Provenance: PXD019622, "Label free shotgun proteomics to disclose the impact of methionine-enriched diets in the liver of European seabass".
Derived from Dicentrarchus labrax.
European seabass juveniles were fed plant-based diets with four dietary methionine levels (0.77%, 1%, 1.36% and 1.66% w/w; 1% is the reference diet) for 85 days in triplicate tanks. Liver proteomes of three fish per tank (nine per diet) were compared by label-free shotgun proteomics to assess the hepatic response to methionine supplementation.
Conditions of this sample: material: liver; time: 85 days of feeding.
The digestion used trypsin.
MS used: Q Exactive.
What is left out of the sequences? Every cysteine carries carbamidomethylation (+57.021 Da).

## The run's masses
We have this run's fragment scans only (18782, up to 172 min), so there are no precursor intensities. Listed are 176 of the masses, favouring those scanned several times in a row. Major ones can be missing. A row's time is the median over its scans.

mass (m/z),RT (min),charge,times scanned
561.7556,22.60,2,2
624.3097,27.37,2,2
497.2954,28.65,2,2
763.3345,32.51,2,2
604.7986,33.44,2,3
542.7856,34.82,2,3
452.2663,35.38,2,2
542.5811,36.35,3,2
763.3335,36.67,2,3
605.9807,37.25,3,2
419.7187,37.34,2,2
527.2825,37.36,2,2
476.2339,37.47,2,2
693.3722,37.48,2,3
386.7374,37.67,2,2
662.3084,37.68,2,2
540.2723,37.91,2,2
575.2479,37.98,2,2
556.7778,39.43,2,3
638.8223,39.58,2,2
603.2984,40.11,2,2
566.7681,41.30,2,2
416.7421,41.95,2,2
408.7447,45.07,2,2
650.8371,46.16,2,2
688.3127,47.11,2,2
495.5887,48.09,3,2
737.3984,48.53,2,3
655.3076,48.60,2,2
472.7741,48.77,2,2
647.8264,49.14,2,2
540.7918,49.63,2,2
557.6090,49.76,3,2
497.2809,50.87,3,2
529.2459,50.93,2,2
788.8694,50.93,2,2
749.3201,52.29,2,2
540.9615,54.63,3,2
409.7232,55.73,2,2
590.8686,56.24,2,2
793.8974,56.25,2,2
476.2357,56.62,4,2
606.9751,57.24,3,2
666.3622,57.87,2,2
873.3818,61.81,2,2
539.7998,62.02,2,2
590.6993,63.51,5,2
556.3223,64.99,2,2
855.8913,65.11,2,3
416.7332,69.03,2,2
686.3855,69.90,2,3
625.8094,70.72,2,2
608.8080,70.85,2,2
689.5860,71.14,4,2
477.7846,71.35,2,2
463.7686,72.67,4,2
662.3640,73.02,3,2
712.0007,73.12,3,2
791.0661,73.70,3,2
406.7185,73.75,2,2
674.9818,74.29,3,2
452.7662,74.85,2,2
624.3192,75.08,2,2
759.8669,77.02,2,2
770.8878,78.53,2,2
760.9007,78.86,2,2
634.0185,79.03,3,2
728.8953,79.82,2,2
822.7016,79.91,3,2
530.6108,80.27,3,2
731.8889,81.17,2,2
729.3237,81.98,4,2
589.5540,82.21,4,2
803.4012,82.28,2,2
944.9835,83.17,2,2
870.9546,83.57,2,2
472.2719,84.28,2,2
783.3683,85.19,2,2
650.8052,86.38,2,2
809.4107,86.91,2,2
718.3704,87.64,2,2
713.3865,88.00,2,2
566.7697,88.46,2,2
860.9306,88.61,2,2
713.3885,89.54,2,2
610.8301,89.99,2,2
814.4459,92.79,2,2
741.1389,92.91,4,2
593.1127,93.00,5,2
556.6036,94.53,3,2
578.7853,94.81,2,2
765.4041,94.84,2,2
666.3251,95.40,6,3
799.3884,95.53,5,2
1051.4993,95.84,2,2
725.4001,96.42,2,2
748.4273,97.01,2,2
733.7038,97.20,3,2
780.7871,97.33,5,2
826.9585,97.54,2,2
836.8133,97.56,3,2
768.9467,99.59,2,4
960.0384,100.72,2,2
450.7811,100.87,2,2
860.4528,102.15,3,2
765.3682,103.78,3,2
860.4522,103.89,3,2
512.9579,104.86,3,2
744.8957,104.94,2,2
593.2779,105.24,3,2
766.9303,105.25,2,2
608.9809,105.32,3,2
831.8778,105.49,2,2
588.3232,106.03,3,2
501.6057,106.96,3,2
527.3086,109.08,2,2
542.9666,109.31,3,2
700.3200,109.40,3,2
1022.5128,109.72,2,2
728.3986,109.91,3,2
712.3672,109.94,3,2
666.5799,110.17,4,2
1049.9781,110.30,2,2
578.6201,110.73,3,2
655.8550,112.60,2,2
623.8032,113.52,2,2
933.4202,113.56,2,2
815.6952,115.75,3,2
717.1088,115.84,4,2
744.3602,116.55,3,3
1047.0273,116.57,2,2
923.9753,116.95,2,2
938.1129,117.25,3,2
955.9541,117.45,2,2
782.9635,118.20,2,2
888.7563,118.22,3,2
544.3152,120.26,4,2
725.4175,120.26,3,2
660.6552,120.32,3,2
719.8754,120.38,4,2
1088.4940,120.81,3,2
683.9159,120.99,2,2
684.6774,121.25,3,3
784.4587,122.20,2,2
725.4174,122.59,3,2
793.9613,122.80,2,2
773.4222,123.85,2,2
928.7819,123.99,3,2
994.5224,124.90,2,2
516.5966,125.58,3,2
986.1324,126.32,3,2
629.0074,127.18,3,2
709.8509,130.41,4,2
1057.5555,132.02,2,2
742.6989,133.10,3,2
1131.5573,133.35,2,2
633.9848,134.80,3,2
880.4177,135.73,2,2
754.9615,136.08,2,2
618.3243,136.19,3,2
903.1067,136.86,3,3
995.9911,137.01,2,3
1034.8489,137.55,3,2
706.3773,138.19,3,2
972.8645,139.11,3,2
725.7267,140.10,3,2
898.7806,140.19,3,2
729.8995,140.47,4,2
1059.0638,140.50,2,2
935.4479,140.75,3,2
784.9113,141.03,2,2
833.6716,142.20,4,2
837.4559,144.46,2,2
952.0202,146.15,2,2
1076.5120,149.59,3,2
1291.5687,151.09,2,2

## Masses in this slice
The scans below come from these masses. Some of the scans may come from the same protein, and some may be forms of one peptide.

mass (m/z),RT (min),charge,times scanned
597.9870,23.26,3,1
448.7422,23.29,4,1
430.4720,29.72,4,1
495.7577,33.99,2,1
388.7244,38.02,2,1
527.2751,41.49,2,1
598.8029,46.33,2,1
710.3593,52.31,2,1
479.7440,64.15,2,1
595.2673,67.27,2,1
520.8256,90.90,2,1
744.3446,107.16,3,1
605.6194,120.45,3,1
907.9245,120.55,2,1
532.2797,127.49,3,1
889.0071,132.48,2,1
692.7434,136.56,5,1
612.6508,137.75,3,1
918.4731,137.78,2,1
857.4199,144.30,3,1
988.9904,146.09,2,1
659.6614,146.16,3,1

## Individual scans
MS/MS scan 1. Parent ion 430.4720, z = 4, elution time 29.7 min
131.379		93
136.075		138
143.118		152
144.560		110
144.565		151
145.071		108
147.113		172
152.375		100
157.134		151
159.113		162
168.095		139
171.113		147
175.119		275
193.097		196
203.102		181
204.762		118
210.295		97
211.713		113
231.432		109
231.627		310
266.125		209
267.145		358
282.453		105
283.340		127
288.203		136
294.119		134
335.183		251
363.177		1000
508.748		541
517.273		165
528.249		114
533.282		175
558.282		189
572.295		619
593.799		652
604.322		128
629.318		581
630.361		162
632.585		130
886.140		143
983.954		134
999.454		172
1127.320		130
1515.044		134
First choice: PGAHVAAVGACRPNWR [probable, 90%]
Peak labels: 363.177: b4, 593.799: y10^2+, 572.295: y4, 629.318: y11^2+, 508.748: y8^2+, 267.145: b6^2+, 231.627: b5^2+, 175.119: y1, 335.183: a4, 266.125: GAH internal, 558.282: y9^2+, 533.282: b6, 999.454: y8-17, 143.118: VA-28 internal, 171.113: VA internal, 604.322: b7

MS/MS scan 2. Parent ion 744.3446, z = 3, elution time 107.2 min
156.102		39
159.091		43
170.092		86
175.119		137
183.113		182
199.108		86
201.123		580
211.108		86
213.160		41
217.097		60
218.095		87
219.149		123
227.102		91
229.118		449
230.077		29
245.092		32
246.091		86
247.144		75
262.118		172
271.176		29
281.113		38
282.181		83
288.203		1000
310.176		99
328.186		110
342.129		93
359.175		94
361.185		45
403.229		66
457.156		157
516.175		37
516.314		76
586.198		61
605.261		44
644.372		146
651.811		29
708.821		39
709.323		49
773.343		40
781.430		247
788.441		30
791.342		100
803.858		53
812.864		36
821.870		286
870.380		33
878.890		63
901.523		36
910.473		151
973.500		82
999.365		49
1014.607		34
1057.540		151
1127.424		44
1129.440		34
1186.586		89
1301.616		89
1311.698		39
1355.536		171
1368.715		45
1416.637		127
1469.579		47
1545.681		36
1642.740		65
First choice: EVVFNPEDDEFEHQLDLR [confident, 99%]
Peak labels: 288.203: y2, 201.123: a2, 229.118: b2, 821.870: y13^2+, 781.430: y6, 262.118: FN internal, 457.156: PEDD internal, 910.473: y7, 1057.540: y8, 644.372: y5, 175.119: y1, 1416.637: y11, 219.149: VF-28 internal, 328.186: b3, 310.176: b3-18, 342.129: PED internal, 227.102: PE internal, 1186.586: y9, 1301.616: y10, 211.108: b2-18, 199.108: PE-28 internal, 516.314: y4, 247.144: VF internal, 403.229: y3, 1642.740: y13, 878.890: y14^2+, 586.198: PEDDE internal, 709.323: y11^2+ M+1, 361.185: VFN internal, 773.343: y12^2+, 708.821: y11^2+, 812.864: y13-18^2+, 1545.681: y12, 870.380: y14-17^2+, 271.176: y2-17

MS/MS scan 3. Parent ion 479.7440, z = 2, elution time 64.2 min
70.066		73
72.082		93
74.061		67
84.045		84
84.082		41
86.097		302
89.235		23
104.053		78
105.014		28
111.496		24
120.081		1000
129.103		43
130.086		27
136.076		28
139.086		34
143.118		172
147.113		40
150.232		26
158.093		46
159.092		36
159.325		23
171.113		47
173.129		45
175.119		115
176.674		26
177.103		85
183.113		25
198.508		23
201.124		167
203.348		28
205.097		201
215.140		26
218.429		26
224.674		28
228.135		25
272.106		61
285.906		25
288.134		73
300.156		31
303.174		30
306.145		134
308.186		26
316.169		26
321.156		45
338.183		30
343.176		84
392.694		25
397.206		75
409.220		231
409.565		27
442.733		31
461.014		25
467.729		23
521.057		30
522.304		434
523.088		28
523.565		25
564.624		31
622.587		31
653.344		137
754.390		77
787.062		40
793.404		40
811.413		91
First choice: FGTMLAYR [confident, 99%]
Peak labels: 120.081: Imm-F, 522.304: y4, 86.097: Imm-L/I, 409.220: y3, 205.097: b2, 653.344: y5, 306.145: b3, 175.119: y1, 811.413: y7, 177.103: a2, 104.053: Imm-M, 754.390: y6, 397.206: y7-18^2+, 288.134: b3-18, 74.061: Imm-T, 158.093: y1-17, 321.156: y2-17, 793.404: y7-18, 338.183: y2, 136.076: Imm-Y, 316.169: MLA internal

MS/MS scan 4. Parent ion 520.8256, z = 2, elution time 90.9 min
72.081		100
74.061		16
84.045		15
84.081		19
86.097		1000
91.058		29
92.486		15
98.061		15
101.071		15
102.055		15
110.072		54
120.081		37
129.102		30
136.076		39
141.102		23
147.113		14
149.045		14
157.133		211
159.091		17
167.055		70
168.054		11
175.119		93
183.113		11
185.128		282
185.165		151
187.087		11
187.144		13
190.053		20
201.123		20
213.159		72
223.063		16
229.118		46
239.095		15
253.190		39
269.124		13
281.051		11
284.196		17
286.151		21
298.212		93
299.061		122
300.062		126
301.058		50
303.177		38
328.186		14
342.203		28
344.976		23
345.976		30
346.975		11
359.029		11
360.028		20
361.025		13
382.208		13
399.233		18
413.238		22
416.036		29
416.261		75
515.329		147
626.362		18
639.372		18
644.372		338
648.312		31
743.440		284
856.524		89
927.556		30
First choice: LAIVEVLQR [confident, 99%]
Peak labels: 86.097: Imm-L/I, 644.372: y5, 743.440: y6, 185.128: b2, 157.133: a2, 185.165: IV-28 internal, 515.329: y4, 72.081: Imm-V, 175.119: y1, 298.212: b3, 856.524: y7, 416.261: y3, 213.159: IV internal, 229.118: VE internal, 303.177: y2, 927.556: y8, 342.203: IVE internal, 413.238: AIVE internal, 286.151: y2-17, 201.123: VE-28 internal, 626.362: y5-18, 399.233: y3-17, 284.196: AIV internal, 102.055: Imm-E, 84.045: Imm-E-18, 101.071: Imm-Q, 328.186: VEV internal

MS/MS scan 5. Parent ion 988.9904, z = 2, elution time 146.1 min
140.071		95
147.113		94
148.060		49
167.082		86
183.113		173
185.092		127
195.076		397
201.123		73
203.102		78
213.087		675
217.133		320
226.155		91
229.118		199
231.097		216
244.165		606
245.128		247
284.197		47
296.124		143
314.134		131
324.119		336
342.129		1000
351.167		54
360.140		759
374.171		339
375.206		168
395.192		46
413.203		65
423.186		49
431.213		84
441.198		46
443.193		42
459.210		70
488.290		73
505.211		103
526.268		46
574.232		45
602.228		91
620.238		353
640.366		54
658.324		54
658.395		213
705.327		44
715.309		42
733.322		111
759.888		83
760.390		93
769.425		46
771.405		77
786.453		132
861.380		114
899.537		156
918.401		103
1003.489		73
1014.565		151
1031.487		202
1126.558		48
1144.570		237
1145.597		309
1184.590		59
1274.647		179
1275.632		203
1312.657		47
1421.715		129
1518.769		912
First choice: ETEVPFEMDIQGLLMPK [confident, 99%]
Peak labels: 342.129: b3-18, 1518.769: y13, 360.140: b3, 213.087: b2-18, 244.165: y2, 620.238: PFEMD internal, 374.171: PFE internal, 217.133: PF-28 internal, 1145.597: y10, 245.128: PF internal, 231.097: b2, 658.395: y6, 229.118: EV internal, 1274.647: y11, 375.206: y3, 899.537: y8, 1014.565: y9, 786.453: y7, 1421.715: y12, 733.322: PFEMDI internal, 505.211: PFEM internal, 147.113: y1, 760.390: y13^2+ M+1, 226.155: y2-18, 431.213: a4, 759.888: y13^2+, 203.102: a2, 488.290: y4, 201.123: EV-28 internal, 459.210: b4, 284.197: GLL internal, 769.425: y7-17, 441.198: b4-18

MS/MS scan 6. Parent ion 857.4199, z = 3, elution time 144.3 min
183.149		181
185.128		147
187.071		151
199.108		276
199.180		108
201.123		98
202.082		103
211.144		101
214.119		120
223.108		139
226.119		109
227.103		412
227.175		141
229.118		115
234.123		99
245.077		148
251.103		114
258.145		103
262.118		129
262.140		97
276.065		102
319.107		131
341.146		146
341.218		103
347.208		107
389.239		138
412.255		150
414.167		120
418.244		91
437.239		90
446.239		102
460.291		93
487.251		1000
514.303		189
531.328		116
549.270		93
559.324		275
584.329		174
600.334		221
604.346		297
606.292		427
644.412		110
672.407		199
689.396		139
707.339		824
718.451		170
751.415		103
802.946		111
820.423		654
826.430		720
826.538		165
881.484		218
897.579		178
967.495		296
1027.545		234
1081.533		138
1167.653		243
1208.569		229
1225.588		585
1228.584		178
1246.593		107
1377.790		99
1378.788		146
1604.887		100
First choice: LAFGGLLGEGEDSVGSNFLTGCLEK [confident, 99%]
Peak labels: 707.339: y6, 820.423: y7, 1225.588: y11, 606.292: y5, 967.495: y8, 559.324: b6, 1208.569: y11-17, 672.407: b7, 1228.584: b13-18, 185.128: b2, 389.239: y3, 1081.533: y9, 319.107: TGC internal, 262.118: FGG internal, 531.328: a6, 644.412: a7, 1246.593: b13, 341.218: GGLL internal, 258.145: y2-18, 446.239: b5, 549.270: y4, 418.244: a5

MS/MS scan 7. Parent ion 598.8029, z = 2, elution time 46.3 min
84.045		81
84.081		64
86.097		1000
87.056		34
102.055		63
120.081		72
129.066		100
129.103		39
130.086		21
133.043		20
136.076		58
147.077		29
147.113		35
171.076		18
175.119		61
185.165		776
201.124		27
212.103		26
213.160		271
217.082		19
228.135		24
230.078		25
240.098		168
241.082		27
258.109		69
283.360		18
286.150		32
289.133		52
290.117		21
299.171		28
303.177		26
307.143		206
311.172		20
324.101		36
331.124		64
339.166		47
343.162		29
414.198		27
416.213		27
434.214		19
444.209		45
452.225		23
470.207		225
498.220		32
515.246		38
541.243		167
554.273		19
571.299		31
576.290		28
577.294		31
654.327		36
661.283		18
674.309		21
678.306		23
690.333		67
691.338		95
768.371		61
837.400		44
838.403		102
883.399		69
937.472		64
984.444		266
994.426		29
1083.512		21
First choice: IVTDNLAYCK [confident, 99%]
Peak labels: 86.097: Imm-L/I, 185.165: a2, 213.160: b2, 984.444: y8, 470.207: y3, 307.143: y2, 541.243: y4, 883.399: y7, 84.081: Imm-K-17, 331.124: TDN internal, 768.371: y6, 136.076: Imm-Y, 289.133: y2-18, 444.209: TDNL internal, 129.103: y1-18, 324.101: YC internal, 654.327: y5, 147.113: y1, 87.056: Imm-N, 343.162: DNL internal, 299.171: NLA internal, 201.124: VT internal, 414.198: DNLA internal, 230.078: DN internal, 228.135: NL internal, 1083.512: y9, 130.086: y1-17, 290.117: y2-17, 133.043: Imm-C(cam), 217.082: TD internal

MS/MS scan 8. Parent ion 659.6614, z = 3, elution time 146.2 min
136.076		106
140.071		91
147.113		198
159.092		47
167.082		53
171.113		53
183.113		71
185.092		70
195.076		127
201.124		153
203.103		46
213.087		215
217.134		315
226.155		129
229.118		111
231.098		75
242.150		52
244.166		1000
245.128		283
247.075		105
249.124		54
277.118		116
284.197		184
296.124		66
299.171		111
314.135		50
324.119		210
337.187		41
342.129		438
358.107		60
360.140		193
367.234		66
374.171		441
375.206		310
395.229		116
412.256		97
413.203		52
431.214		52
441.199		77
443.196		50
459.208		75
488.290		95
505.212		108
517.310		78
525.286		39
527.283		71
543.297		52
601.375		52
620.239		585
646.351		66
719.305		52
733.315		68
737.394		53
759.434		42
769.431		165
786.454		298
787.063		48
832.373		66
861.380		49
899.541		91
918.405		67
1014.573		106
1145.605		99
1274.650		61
Same neutral mass as scan 5, in a different charge state and at about the same time. Recurring here: scan 5's y2, y3, y4, y7, y8, y9, y10 and y11.
First choice: ETEVPFEMDIQGLLMPK [confident, 99%]
Peak labels: 244.166: y2, 620.239: PFEMD internal, 374.171: PFE internal, 342.129: b3-18, 217.134: PF-28 internal, 375.206: y3, 786.454: y7, 245.128: PF internal, 213.087: b2-18, 147.113: y1, 360.140: b3, 284.197: GLL internal, 769.431: y7-17, 201.124: EV-28 internal, 226.155: y2-18, 277.118: FE internal, 299.171: IQG internal, 229.118: EV internal, 505.212: PFEM internal, 1014.573: y9, 247.075: MD internal, 1145.605: y10, 412.256: IQGL internal, 488.290: y4, 899.541: y8, 441.199: b4-18, 231.098: b2, 459.208: b4, 832.373: b7, 1274.650: y11, 249.124: FE-28 internal, 171.113: GL internal, 242.150: IQ internal, 431.214: a4, 601.375: y5, 203.103: a2

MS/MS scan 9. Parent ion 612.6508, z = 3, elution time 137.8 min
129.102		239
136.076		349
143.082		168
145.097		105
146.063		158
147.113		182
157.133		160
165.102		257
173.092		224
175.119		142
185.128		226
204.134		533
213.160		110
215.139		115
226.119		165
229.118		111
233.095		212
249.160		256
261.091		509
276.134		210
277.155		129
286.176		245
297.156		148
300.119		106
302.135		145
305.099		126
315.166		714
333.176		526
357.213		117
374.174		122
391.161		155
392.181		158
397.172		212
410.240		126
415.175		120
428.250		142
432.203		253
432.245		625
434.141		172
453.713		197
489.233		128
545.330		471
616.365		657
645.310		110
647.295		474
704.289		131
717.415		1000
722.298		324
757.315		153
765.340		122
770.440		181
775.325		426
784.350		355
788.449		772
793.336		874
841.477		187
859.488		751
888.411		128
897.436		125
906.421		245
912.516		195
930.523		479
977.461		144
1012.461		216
First choice: FQDTTEALAAATALVEGK [confident, 99%]
Peak labels: 717.415: y7, 793.336: b7, 788.449: y8, 859.488: y9, 315.166: y3-18, 616.365: y6, 432.245: y4, 204.134: y2, 333.176: y3, 930.523: y10, 545.330: y5, 775.325: b7-18, 722.298: b6, 286.176: TAL internal, 906.421: b8, 129.102: y1-18, 185.128: AL internal, 173.092: AT internal, 276.134: b2, 912.516: y10-18, 841.477: y9-18, 147.113: y1, 770.440: y8-18, 143.082: AA internal, 157.133: AL-28 internal, 391.161: b3, 302.135: TEA internal, 977.461: b9, 704.289: b6-18, 888.411: b8-18, 765.340: a7, 357.213: ATAL internal, 229.118: VE internal, 213.160: LV internal, 145.097: AT-28 internal

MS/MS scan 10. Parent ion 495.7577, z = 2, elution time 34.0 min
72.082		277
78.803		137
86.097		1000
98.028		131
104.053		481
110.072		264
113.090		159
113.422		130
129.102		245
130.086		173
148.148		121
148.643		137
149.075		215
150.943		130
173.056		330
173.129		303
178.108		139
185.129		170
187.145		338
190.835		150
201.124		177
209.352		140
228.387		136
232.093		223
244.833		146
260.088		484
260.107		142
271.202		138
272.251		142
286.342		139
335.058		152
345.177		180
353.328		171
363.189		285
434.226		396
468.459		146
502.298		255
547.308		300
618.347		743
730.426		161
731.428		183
First choice: DGSIAIASEK [confident, 99%]
Peak labels: 86.097: Imm-L/I, 618.347: y6, 260.088: b3, 434.226: y4, 173.056: b2, 173.129: SI-28 internal, 547.308: y5, 363.189: y3, 129.102: y1-18, 232.093: a3, 731.428: y7, 345.177: y3-18, 201.124: SI internal, 130.086: y1-17, 185.129: IA internal

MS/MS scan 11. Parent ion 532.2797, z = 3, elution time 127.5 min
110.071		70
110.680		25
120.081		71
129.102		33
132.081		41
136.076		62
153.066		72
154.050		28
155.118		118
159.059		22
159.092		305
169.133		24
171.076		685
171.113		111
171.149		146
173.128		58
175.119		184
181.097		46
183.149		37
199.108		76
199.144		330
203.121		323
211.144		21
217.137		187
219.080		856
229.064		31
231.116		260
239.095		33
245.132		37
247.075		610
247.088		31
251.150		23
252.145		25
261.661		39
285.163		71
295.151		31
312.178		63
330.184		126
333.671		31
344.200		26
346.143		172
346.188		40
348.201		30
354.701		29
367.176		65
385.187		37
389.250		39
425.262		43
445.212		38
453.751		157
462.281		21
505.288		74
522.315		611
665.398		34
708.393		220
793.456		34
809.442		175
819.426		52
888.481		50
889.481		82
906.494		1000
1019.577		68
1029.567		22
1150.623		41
First choice: DMVVMIPTWPLHR [confident, 99%]
Peak labels: 906.494: y7, 219.080: a2, 522.315: y4, 247.075: b2, 199.144: VV internal, 203.121: MV-28 internal, 159.092: Imm-W, 231.116: MV internal, 708.393: y5, 217.137: MI-28 internal, 175.119: y1, 809.442: y6, 346.143: b3, 453.751: y7^2+, 171.149: VV-28 internal, 330.184: MVV internal, 171.113: PT-28 internal, 199.108: PT internal, 505.288: y4-17, 110.071: Imm-H, 1019.577: y8, 367.176: PTW-18 internal, 312.178: y2, 888.481: y7-18, 181.097: PT-18 internal, 425.262: y3, 1150.623: y9, 346.188: y5-17^2+, 261.661: y4^2+, 445.212: b4, 183.149: IP-28 internal, 245.132: MI internal, 385.187: PTW internal, 229.064: b2-18, 295.151: y2-17, 348.201: PLH internal, 354.701: y5^2+, 344.200: VMI internal, 251.150: LH internal, 211.144: IP internal

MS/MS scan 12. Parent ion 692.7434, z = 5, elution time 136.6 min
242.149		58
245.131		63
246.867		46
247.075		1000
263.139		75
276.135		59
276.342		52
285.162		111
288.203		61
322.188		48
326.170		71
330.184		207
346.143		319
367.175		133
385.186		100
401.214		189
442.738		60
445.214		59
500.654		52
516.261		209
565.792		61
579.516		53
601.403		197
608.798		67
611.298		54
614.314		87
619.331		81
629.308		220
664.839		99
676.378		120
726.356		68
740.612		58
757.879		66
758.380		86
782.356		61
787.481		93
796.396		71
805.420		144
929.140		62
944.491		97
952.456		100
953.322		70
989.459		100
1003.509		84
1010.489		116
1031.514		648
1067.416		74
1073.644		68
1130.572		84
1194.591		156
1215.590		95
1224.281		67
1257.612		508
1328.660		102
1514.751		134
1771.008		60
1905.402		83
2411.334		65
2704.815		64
Against scan 11, the neutral mass is about 1864.86 Da heavier. The peaks in common include scan 11's b2, b3 and b4.
First choice: DMVVMIPTWPLHRDPDLWPEPEEFKPER [probable, 90%]
Peak labels: 247.075: b2, 1031.514: y8, 1257.612: y10, 346.143: b3, 629.308: y10^2+, 516.261: y8^2+, 330.184: MVV internal, 401.214: y3, 805.420: y6, 367.175: PTW-18 internal, 676.378: y5, 1328.660: y21-18^2+, 385.186: PTW internal, 952.456: b16^2+, 619.331: PLHRD internal, 326.170: PDL internal, 796.396: y19^3+, 726.356: y17^3+, 245.131: MI internal, 445.214: b4

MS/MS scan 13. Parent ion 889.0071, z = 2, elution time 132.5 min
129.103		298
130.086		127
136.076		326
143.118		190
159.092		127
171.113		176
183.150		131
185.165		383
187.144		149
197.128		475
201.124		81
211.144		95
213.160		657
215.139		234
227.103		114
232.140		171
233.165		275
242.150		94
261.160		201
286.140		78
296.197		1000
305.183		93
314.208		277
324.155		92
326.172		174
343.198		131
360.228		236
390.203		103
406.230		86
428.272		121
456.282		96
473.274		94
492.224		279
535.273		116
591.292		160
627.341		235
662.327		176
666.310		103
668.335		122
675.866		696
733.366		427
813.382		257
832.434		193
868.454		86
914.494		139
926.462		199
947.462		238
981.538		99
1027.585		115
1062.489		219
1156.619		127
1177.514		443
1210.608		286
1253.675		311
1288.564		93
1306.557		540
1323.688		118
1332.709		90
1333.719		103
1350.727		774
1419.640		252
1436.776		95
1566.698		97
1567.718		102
First choice: LTVLPPELGNLDLTGPK [probable, 90%]
Peak labels: 296.197: b3-18, 1350.727: y13, 675.866: y13^2+, 197.128: b2-18, 1253.675: y12, 129.103: y1-18, 314.208: b3, 627.341: y12^2+, 215.139: b2, 187.144: a2, 914.494: y9, 130.086: y1-17, 1156.619: y11, 1027.585: y10, 1333.719: y13-18 M+1, 324.155: PPE internal, 1332.709: y13-18
Likely interfering peptide: AVDFQDAQSYADDNSLLFMETSAK (3+, m/z 889.40): 171.113: b2, 286.140: b3, 305.183: y3, 406.230: y4, 535.273: y5, 666.310: y6, 813.382: y7, 926.462: y8

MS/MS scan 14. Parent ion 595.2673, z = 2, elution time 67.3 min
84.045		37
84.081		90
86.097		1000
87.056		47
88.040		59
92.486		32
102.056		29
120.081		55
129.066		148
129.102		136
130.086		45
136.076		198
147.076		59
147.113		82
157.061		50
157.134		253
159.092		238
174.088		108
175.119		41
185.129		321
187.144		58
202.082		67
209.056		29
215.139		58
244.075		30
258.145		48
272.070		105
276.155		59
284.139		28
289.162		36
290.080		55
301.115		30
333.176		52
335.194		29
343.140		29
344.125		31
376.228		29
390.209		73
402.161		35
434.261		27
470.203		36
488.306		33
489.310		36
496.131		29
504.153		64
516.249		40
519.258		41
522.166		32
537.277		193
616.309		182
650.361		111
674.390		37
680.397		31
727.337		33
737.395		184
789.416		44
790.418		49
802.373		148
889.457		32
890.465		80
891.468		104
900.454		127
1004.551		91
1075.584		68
First choice: ECYSLFTNR [confident, 99%]
Peak labels: 86.097: Imm-L/I, 136.076: Imm-Y, 537.277: y4, 737.395: y6, 900.454: y7, 650.361: y5, 272.070: b2-18, 390.209: y3, 120.081: Imm-F, 290.080: b2, 87.056: Imm-N, 175.119: y1, 84.045: Imm-E-18, 289.162: y2, 522.166: b4-18, 102.056: a1

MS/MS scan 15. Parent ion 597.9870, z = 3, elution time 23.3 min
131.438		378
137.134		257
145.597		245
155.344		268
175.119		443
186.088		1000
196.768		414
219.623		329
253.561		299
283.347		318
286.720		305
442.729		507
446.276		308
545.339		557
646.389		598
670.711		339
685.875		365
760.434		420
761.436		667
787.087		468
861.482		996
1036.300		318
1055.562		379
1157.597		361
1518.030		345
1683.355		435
First choice: ANVHTLTGHTNTVATVR [confident, 99%]
Peak labels: 186.088: b2, 861.482: y8, 646.389: y6, 545.339: y5, 175.119: y1, 760.434: y7, 1055.562: y10, 685.875: y13^2+, 446.276: y4

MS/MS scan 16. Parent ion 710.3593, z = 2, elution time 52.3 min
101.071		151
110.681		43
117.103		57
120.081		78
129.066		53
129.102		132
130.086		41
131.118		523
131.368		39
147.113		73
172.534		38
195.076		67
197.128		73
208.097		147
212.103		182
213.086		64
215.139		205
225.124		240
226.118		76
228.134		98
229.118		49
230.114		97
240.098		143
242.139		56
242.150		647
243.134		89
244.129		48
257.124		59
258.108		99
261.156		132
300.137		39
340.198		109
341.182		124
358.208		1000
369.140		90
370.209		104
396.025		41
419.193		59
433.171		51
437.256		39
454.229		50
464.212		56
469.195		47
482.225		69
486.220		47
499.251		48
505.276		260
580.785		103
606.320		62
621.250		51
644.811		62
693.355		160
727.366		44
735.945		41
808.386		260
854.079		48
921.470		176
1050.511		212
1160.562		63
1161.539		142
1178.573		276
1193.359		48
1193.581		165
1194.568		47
First choice: LQQEIDSTFPNK [confident, 99%]
Peak labels: 358.208: y3, 242.150: b2, 1178.573: y10, 505.276: y4, 808.386: y7, 225.124: b2-17, 1050.511: y9, 215.139: EI-28 internal, 212.103: PN internal, 921.470: y8, 693.355: y6, 101.071: Imm-Q, 240.098: QE-18 internal, 1161.539: y10-17, 261.156: y2, 129.102: y1-18, 341.182: y3-17, 340.198: y3-18, 370.209: b3, 580.785: y10-18^2+, 258.108: QE internal, 230.114: QE-28 internal, 243.134: EI internal, 120.081: Imm-F, 147.113: y1, 482.225: b4-17, 1160.562: y10-18, 606.320: y5, 644.811: y11-18^2+, 257.124: QQ internal, 229.118: ID internal, 499.251: b4, 244.129: y2-17, 486.220: QEID internal, 727.366: b6, 130.086: y1-17

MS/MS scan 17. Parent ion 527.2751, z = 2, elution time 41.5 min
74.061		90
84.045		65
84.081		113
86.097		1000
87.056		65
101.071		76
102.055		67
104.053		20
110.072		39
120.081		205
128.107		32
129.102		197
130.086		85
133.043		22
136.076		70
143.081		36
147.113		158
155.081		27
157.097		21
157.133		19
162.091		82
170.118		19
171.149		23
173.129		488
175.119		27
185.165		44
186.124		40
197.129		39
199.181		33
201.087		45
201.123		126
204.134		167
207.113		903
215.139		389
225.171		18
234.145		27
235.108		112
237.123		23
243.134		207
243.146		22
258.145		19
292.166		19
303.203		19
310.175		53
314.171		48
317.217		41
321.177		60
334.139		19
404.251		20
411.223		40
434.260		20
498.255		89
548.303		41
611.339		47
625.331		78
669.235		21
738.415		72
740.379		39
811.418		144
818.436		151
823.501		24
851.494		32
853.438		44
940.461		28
First choice: LEAEISTYK [confident, 99%]
Peak labels: 86.097: Imm-L/I, 215.139: a2, 243.134: b2, 129.102: y1-18, 147.113: y1, 811.418: y7, 84.081: Imm-K-17, 74.061: Imm-T, 498.255: y4, 130.086: y1-17, 136.076: Imm-Y, 102.055: Imm-E, 84.045: Imm-E-18, 310.175: y2, 314.171: b3, 611.339: y5, 411.223: y3, 740.379: y6, 940.461: y8, 292.166: y2-18

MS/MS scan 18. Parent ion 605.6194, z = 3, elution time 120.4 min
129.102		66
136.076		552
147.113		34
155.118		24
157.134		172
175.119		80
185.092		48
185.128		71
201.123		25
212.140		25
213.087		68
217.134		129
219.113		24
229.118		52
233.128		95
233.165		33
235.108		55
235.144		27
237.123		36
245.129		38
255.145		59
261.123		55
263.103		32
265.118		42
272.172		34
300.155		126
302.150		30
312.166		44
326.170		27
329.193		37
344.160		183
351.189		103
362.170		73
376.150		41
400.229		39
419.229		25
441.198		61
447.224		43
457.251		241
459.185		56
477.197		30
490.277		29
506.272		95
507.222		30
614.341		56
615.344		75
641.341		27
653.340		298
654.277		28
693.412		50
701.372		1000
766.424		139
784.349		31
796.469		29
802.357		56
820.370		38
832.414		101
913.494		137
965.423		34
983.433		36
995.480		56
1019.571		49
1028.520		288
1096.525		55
First choice: ETIDPYTYMPFGAGPR [confident, 99%]
Peak labels: 701.372: y7, 136.076: Imm-Y, 457.251: y5, 344.160: PYT-18 internal, 217.134: PF-28 internal, 351.189: y7^2+, 832.414: y8, 233.128: PY-28 internal, 175.119: y1, 362.170: PYT internal, 213.087: b2-18, 441.198: b4-18, 255.145: y2-17, 802.357: b7-18, 995.480: y9, 1096.525: y10, 261.123: PY internal, 229.118: ID internal, 312.166: y3-17, 265.118: YT internal, 376.150: DPY internal, 400.229: y4, 245.129: PF internal, 820.370: b7, 329.193: y3, 983.433: b8, 237.123: YT-28 internal, 272.172: y2, 965.423: b8-18, 302.150: PFG internal, 477.197: DPYT internal, 326.170: b3-18, 201.123: ID-28 internal

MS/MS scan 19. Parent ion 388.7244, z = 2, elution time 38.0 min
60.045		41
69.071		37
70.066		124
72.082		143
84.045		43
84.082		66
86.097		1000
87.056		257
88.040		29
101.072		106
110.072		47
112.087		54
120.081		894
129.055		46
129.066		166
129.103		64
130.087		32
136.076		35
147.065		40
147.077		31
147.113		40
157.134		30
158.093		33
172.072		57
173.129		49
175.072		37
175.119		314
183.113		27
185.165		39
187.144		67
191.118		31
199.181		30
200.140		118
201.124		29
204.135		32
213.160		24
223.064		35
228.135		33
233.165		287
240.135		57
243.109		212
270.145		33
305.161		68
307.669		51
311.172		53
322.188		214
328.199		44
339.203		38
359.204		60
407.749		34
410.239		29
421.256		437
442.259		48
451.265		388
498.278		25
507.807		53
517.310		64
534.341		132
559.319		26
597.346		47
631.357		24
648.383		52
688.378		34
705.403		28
First choice: AGNIVFR [confident, 99%]
Peak labels: 86.097: Imm-L/I, 120.081: Imm-F, 421.256: y3, 175.119: y1, 87.056: Imm-N, 322.188: y2, 243.109: b3, 129.066: b2, 72.082: Imm-V, 534.341: y4, 200.140: NI-28 internal, 101.072: a2, 305.161: y2-17, 517.310: y4-17, 172.072: GN internal, 112.087: Imm-R-17, 648.383: y5, 185.165: IV-28 internal, 688.378: y6-17, 158.093: y1-17, 228.135: NI internal, 705.403: y6, 213.160: IV internal, 631.357: y5-17

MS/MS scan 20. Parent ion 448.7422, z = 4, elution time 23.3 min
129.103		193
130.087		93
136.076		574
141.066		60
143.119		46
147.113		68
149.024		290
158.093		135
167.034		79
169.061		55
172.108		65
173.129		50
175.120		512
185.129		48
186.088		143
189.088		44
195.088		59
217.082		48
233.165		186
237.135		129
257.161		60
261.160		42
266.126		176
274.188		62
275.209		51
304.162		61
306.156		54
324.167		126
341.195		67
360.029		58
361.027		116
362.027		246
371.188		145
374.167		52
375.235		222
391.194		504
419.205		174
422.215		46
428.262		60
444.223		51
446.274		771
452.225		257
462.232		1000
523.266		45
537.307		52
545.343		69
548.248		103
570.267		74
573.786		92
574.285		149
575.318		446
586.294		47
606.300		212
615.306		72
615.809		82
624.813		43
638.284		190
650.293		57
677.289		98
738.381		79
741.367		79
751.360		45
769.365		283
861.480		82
Same neutral mass as scan 15, at another charge and at about the same time. Recurring here: scan 15's b2, y1, y4, y5 and y8.
First choice: ANVHTLTGHTNTVATVR [confident, 99%]
Peak labels: 446.274: y4, 175.120: y1, 452.225: NVHT internal, 375.235: y3, 186.088: b2, 158.093: a2, 573.786: b11^2+, 615.809: b12-18^2+ M+1, 861.480: y8, 615.306: b12-18^2+, 545.343: y5, 274.188: y2, 257.161: a3, 428.262: y4-18, 169.061: b2-17, 422.215: b4, 523.266: b5

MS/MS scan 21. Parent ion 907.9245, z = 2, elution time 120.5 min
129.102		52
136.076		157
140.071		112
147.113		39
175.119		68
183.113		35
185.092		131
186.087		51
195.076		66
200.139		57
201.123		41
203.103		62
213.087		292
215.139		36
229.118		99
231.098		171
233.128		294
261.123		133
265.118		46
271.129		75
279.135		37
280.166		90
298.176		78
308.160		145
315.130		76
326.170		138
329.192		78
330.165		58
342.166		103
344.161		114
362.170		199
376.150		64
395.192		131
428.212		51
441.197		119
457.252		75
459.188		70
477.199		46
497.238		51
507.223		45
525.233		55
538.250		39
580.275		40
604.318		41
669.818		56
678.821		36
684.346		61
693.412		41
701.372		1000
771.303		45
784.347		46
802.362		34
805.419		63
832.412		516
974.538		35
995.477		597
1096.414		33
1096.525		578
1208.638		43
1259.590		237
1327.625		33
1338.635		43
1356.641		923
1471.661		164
Same neutral mass as scan 18, in a different charge state and at about the same time. The peaks in common include scan 18's y1, y3, y5, y7, y8, y9 and y10.
First choice: ETIDPYTYMPFGAGPR [confident, 99%]
Peak labels: 701.372: y7, 1356.641: y12, 995.477: y9, 1096.525: y10, 832.412: y8, 233.128: PY-28 internal, 213.087: b2-18, 1259.590: y11, 362.170: PYT internal, 231.098: b2, 1471.661: y13, 136.076: Imm-Y, 326.170: b3-18, 261.123: PY internal, 441.197: b4-18, 344.161: PYT-18 internal, 229.118: ID internal, 329.192: y3, 457.252: y5, 175.119: y1, 376.150: DPY internal, 203.103: a2, 684.346: y7-17, 330.165: TID internal, 669.818: y12-18^2+, 525.233: PYTY internal, 186.087: GAG internal, 477.199: DPYT internal, 265.118: YT internal, 1338.635: y12-18, 604.318: y6, 201.123: ID-28 internal, 538.250: b5-18, 215.139: TI internal, 678.821: y12^2+, 802.362: b7-18

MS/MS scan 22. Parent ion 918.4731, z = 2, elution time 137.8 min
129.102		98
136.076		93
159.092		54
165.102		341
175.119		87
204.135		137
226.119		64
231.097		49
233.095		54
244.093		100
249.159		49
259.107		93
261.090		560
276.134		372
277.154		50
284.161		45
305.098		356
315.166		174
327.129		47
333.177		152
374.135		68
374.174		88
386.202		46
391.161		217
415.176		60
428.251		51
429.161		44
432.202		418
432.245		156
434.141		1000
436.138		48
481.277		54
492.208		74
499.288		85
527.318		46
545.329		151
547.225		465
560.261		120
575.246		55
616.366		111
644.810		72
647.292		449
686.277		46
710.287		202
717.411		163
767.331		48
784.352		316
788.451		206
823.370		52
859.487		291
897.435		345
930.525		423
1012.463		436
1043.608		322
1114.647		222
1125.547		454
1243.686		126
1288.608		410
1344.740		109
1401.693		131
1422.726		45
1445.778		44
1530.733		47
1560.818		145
Same neutral mass as scan 9, at another charge and at about the same time. Recurring here: scan 9's y3, y4, y5, y6, y7, y8, y9 and y10.
First choice: FQDTTEALAAATALVEGK [confident, 99%]
Peak labels: 930.525: y10, 276.134: b2, 1043.608: y11, 859.487: y9, 1114.647: y12, 391.161: b3, 788.451: y8, 315.166: y3-18, 717.411: y7, 432.245: y4, 333.177: y3, 545.329: y5, 1560.818: y16, 204.135: y2, 1243.686: y13, 616.366: y6, 1344.740: y14, 129.102: y1-18, 259.107: b2-17, 492.208: b4, 374.135: b3-17, 575.246: b5-18, 527.318: y5-18, 1445.778: y15

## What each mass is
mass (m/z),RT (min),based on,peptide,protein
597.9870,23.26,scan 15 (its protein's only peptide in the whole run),ANVHTLTGHTNTVATVR,plrg1 (rests on one peptide)
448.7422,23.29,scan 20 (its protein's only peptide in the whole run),ANVHTLTGHTNTVATVR,plrg1 (rests on one peptide)
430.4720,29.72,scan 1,PGAHVAAVGACRPNWR,-
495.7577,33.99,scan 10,DGSIAIASEK,oxct1a
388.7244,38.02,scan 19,AGNIVFR,oxct1a
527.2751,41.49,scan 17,LEAEISTYK,Keratin 18b (A0A8C4E1D4) (or a close relative)
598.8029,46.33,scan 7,IVTDNLAYCK,nop58
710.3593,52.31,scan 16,LQQEIDSTFPNK,Cytochrome P450 3A (A0EPJ8)
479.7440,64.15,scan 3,FGTMLAYR,Cytochrome P450 3A (A0EPJ8)
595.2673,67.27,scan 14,ECYSLFTNR,Cytochrome P450 3A (A0EPJ8)
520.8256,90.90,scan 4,LAIVEVLQR,Cytochrome P450 3A (A0EPJ8)
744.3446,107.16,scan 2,EVVFNPEDDEFEHQLDLR,npm1a
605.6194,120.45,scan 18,ETIDPYTYMPFGAGPR,Cytochrome P450 3A (A0EPJ8)
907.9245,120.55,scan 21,ETIDPYTYMPFGAGPR,Cytochrome P450 3A (A0EPJ8)
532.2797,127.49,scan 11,DMVVMIPTWPLHR,Cytochrome P450 3A (A0EPJ8)
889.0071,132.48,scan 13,LTVLPPELGNLDLTGPK,rsu1
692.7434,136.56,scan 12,DMVVMIPTWPLHRDPDLWPEPEEFKPER,Cytochrome P450 3A (A0EPJ8)
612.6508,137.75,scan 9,FQDTTEALAAATALVEGK,nop58
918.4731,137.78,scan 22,FQDTTEALAAATALVEGK,nop58
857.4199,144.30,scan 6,LAFGGLLGEGEDSVGSNFLTGCLEK,shbg
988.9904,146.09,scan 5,ETEVPFEMDIQGLLMPK,Cytochrome P450 3A (A0EPJ8)
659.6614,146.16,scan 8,ETEVPFEMDIQGLLMPK,Cytochrome P450 3A (A0EPJ8)

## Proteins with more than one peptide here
- Scans 3, 4, 5, 8, 11, 12, 14, 16, 18 and 21: 8 peptides of Cytochrome P450 3A (A0EPJ8). These scans cover residues 47-54, 97-105, 334-345, 394-421, 428-443, 457-465 and 473-489 of its 504 residues.
- Scans 7, 9 and 22: 2 peptides of Nucleolar protein 58 (nop58, A0A8C4H7H3). These scans cover residues 50-67 and 198-207 of its 540 residues.
- Scans 10 and 19: 2 peptides of Succinyl-CoA:3-ketoacid-coenzyme A transferase (oxct1a, A0A8C4H571). These scans cover residues 189-198 and 230-236 of its 530 residues.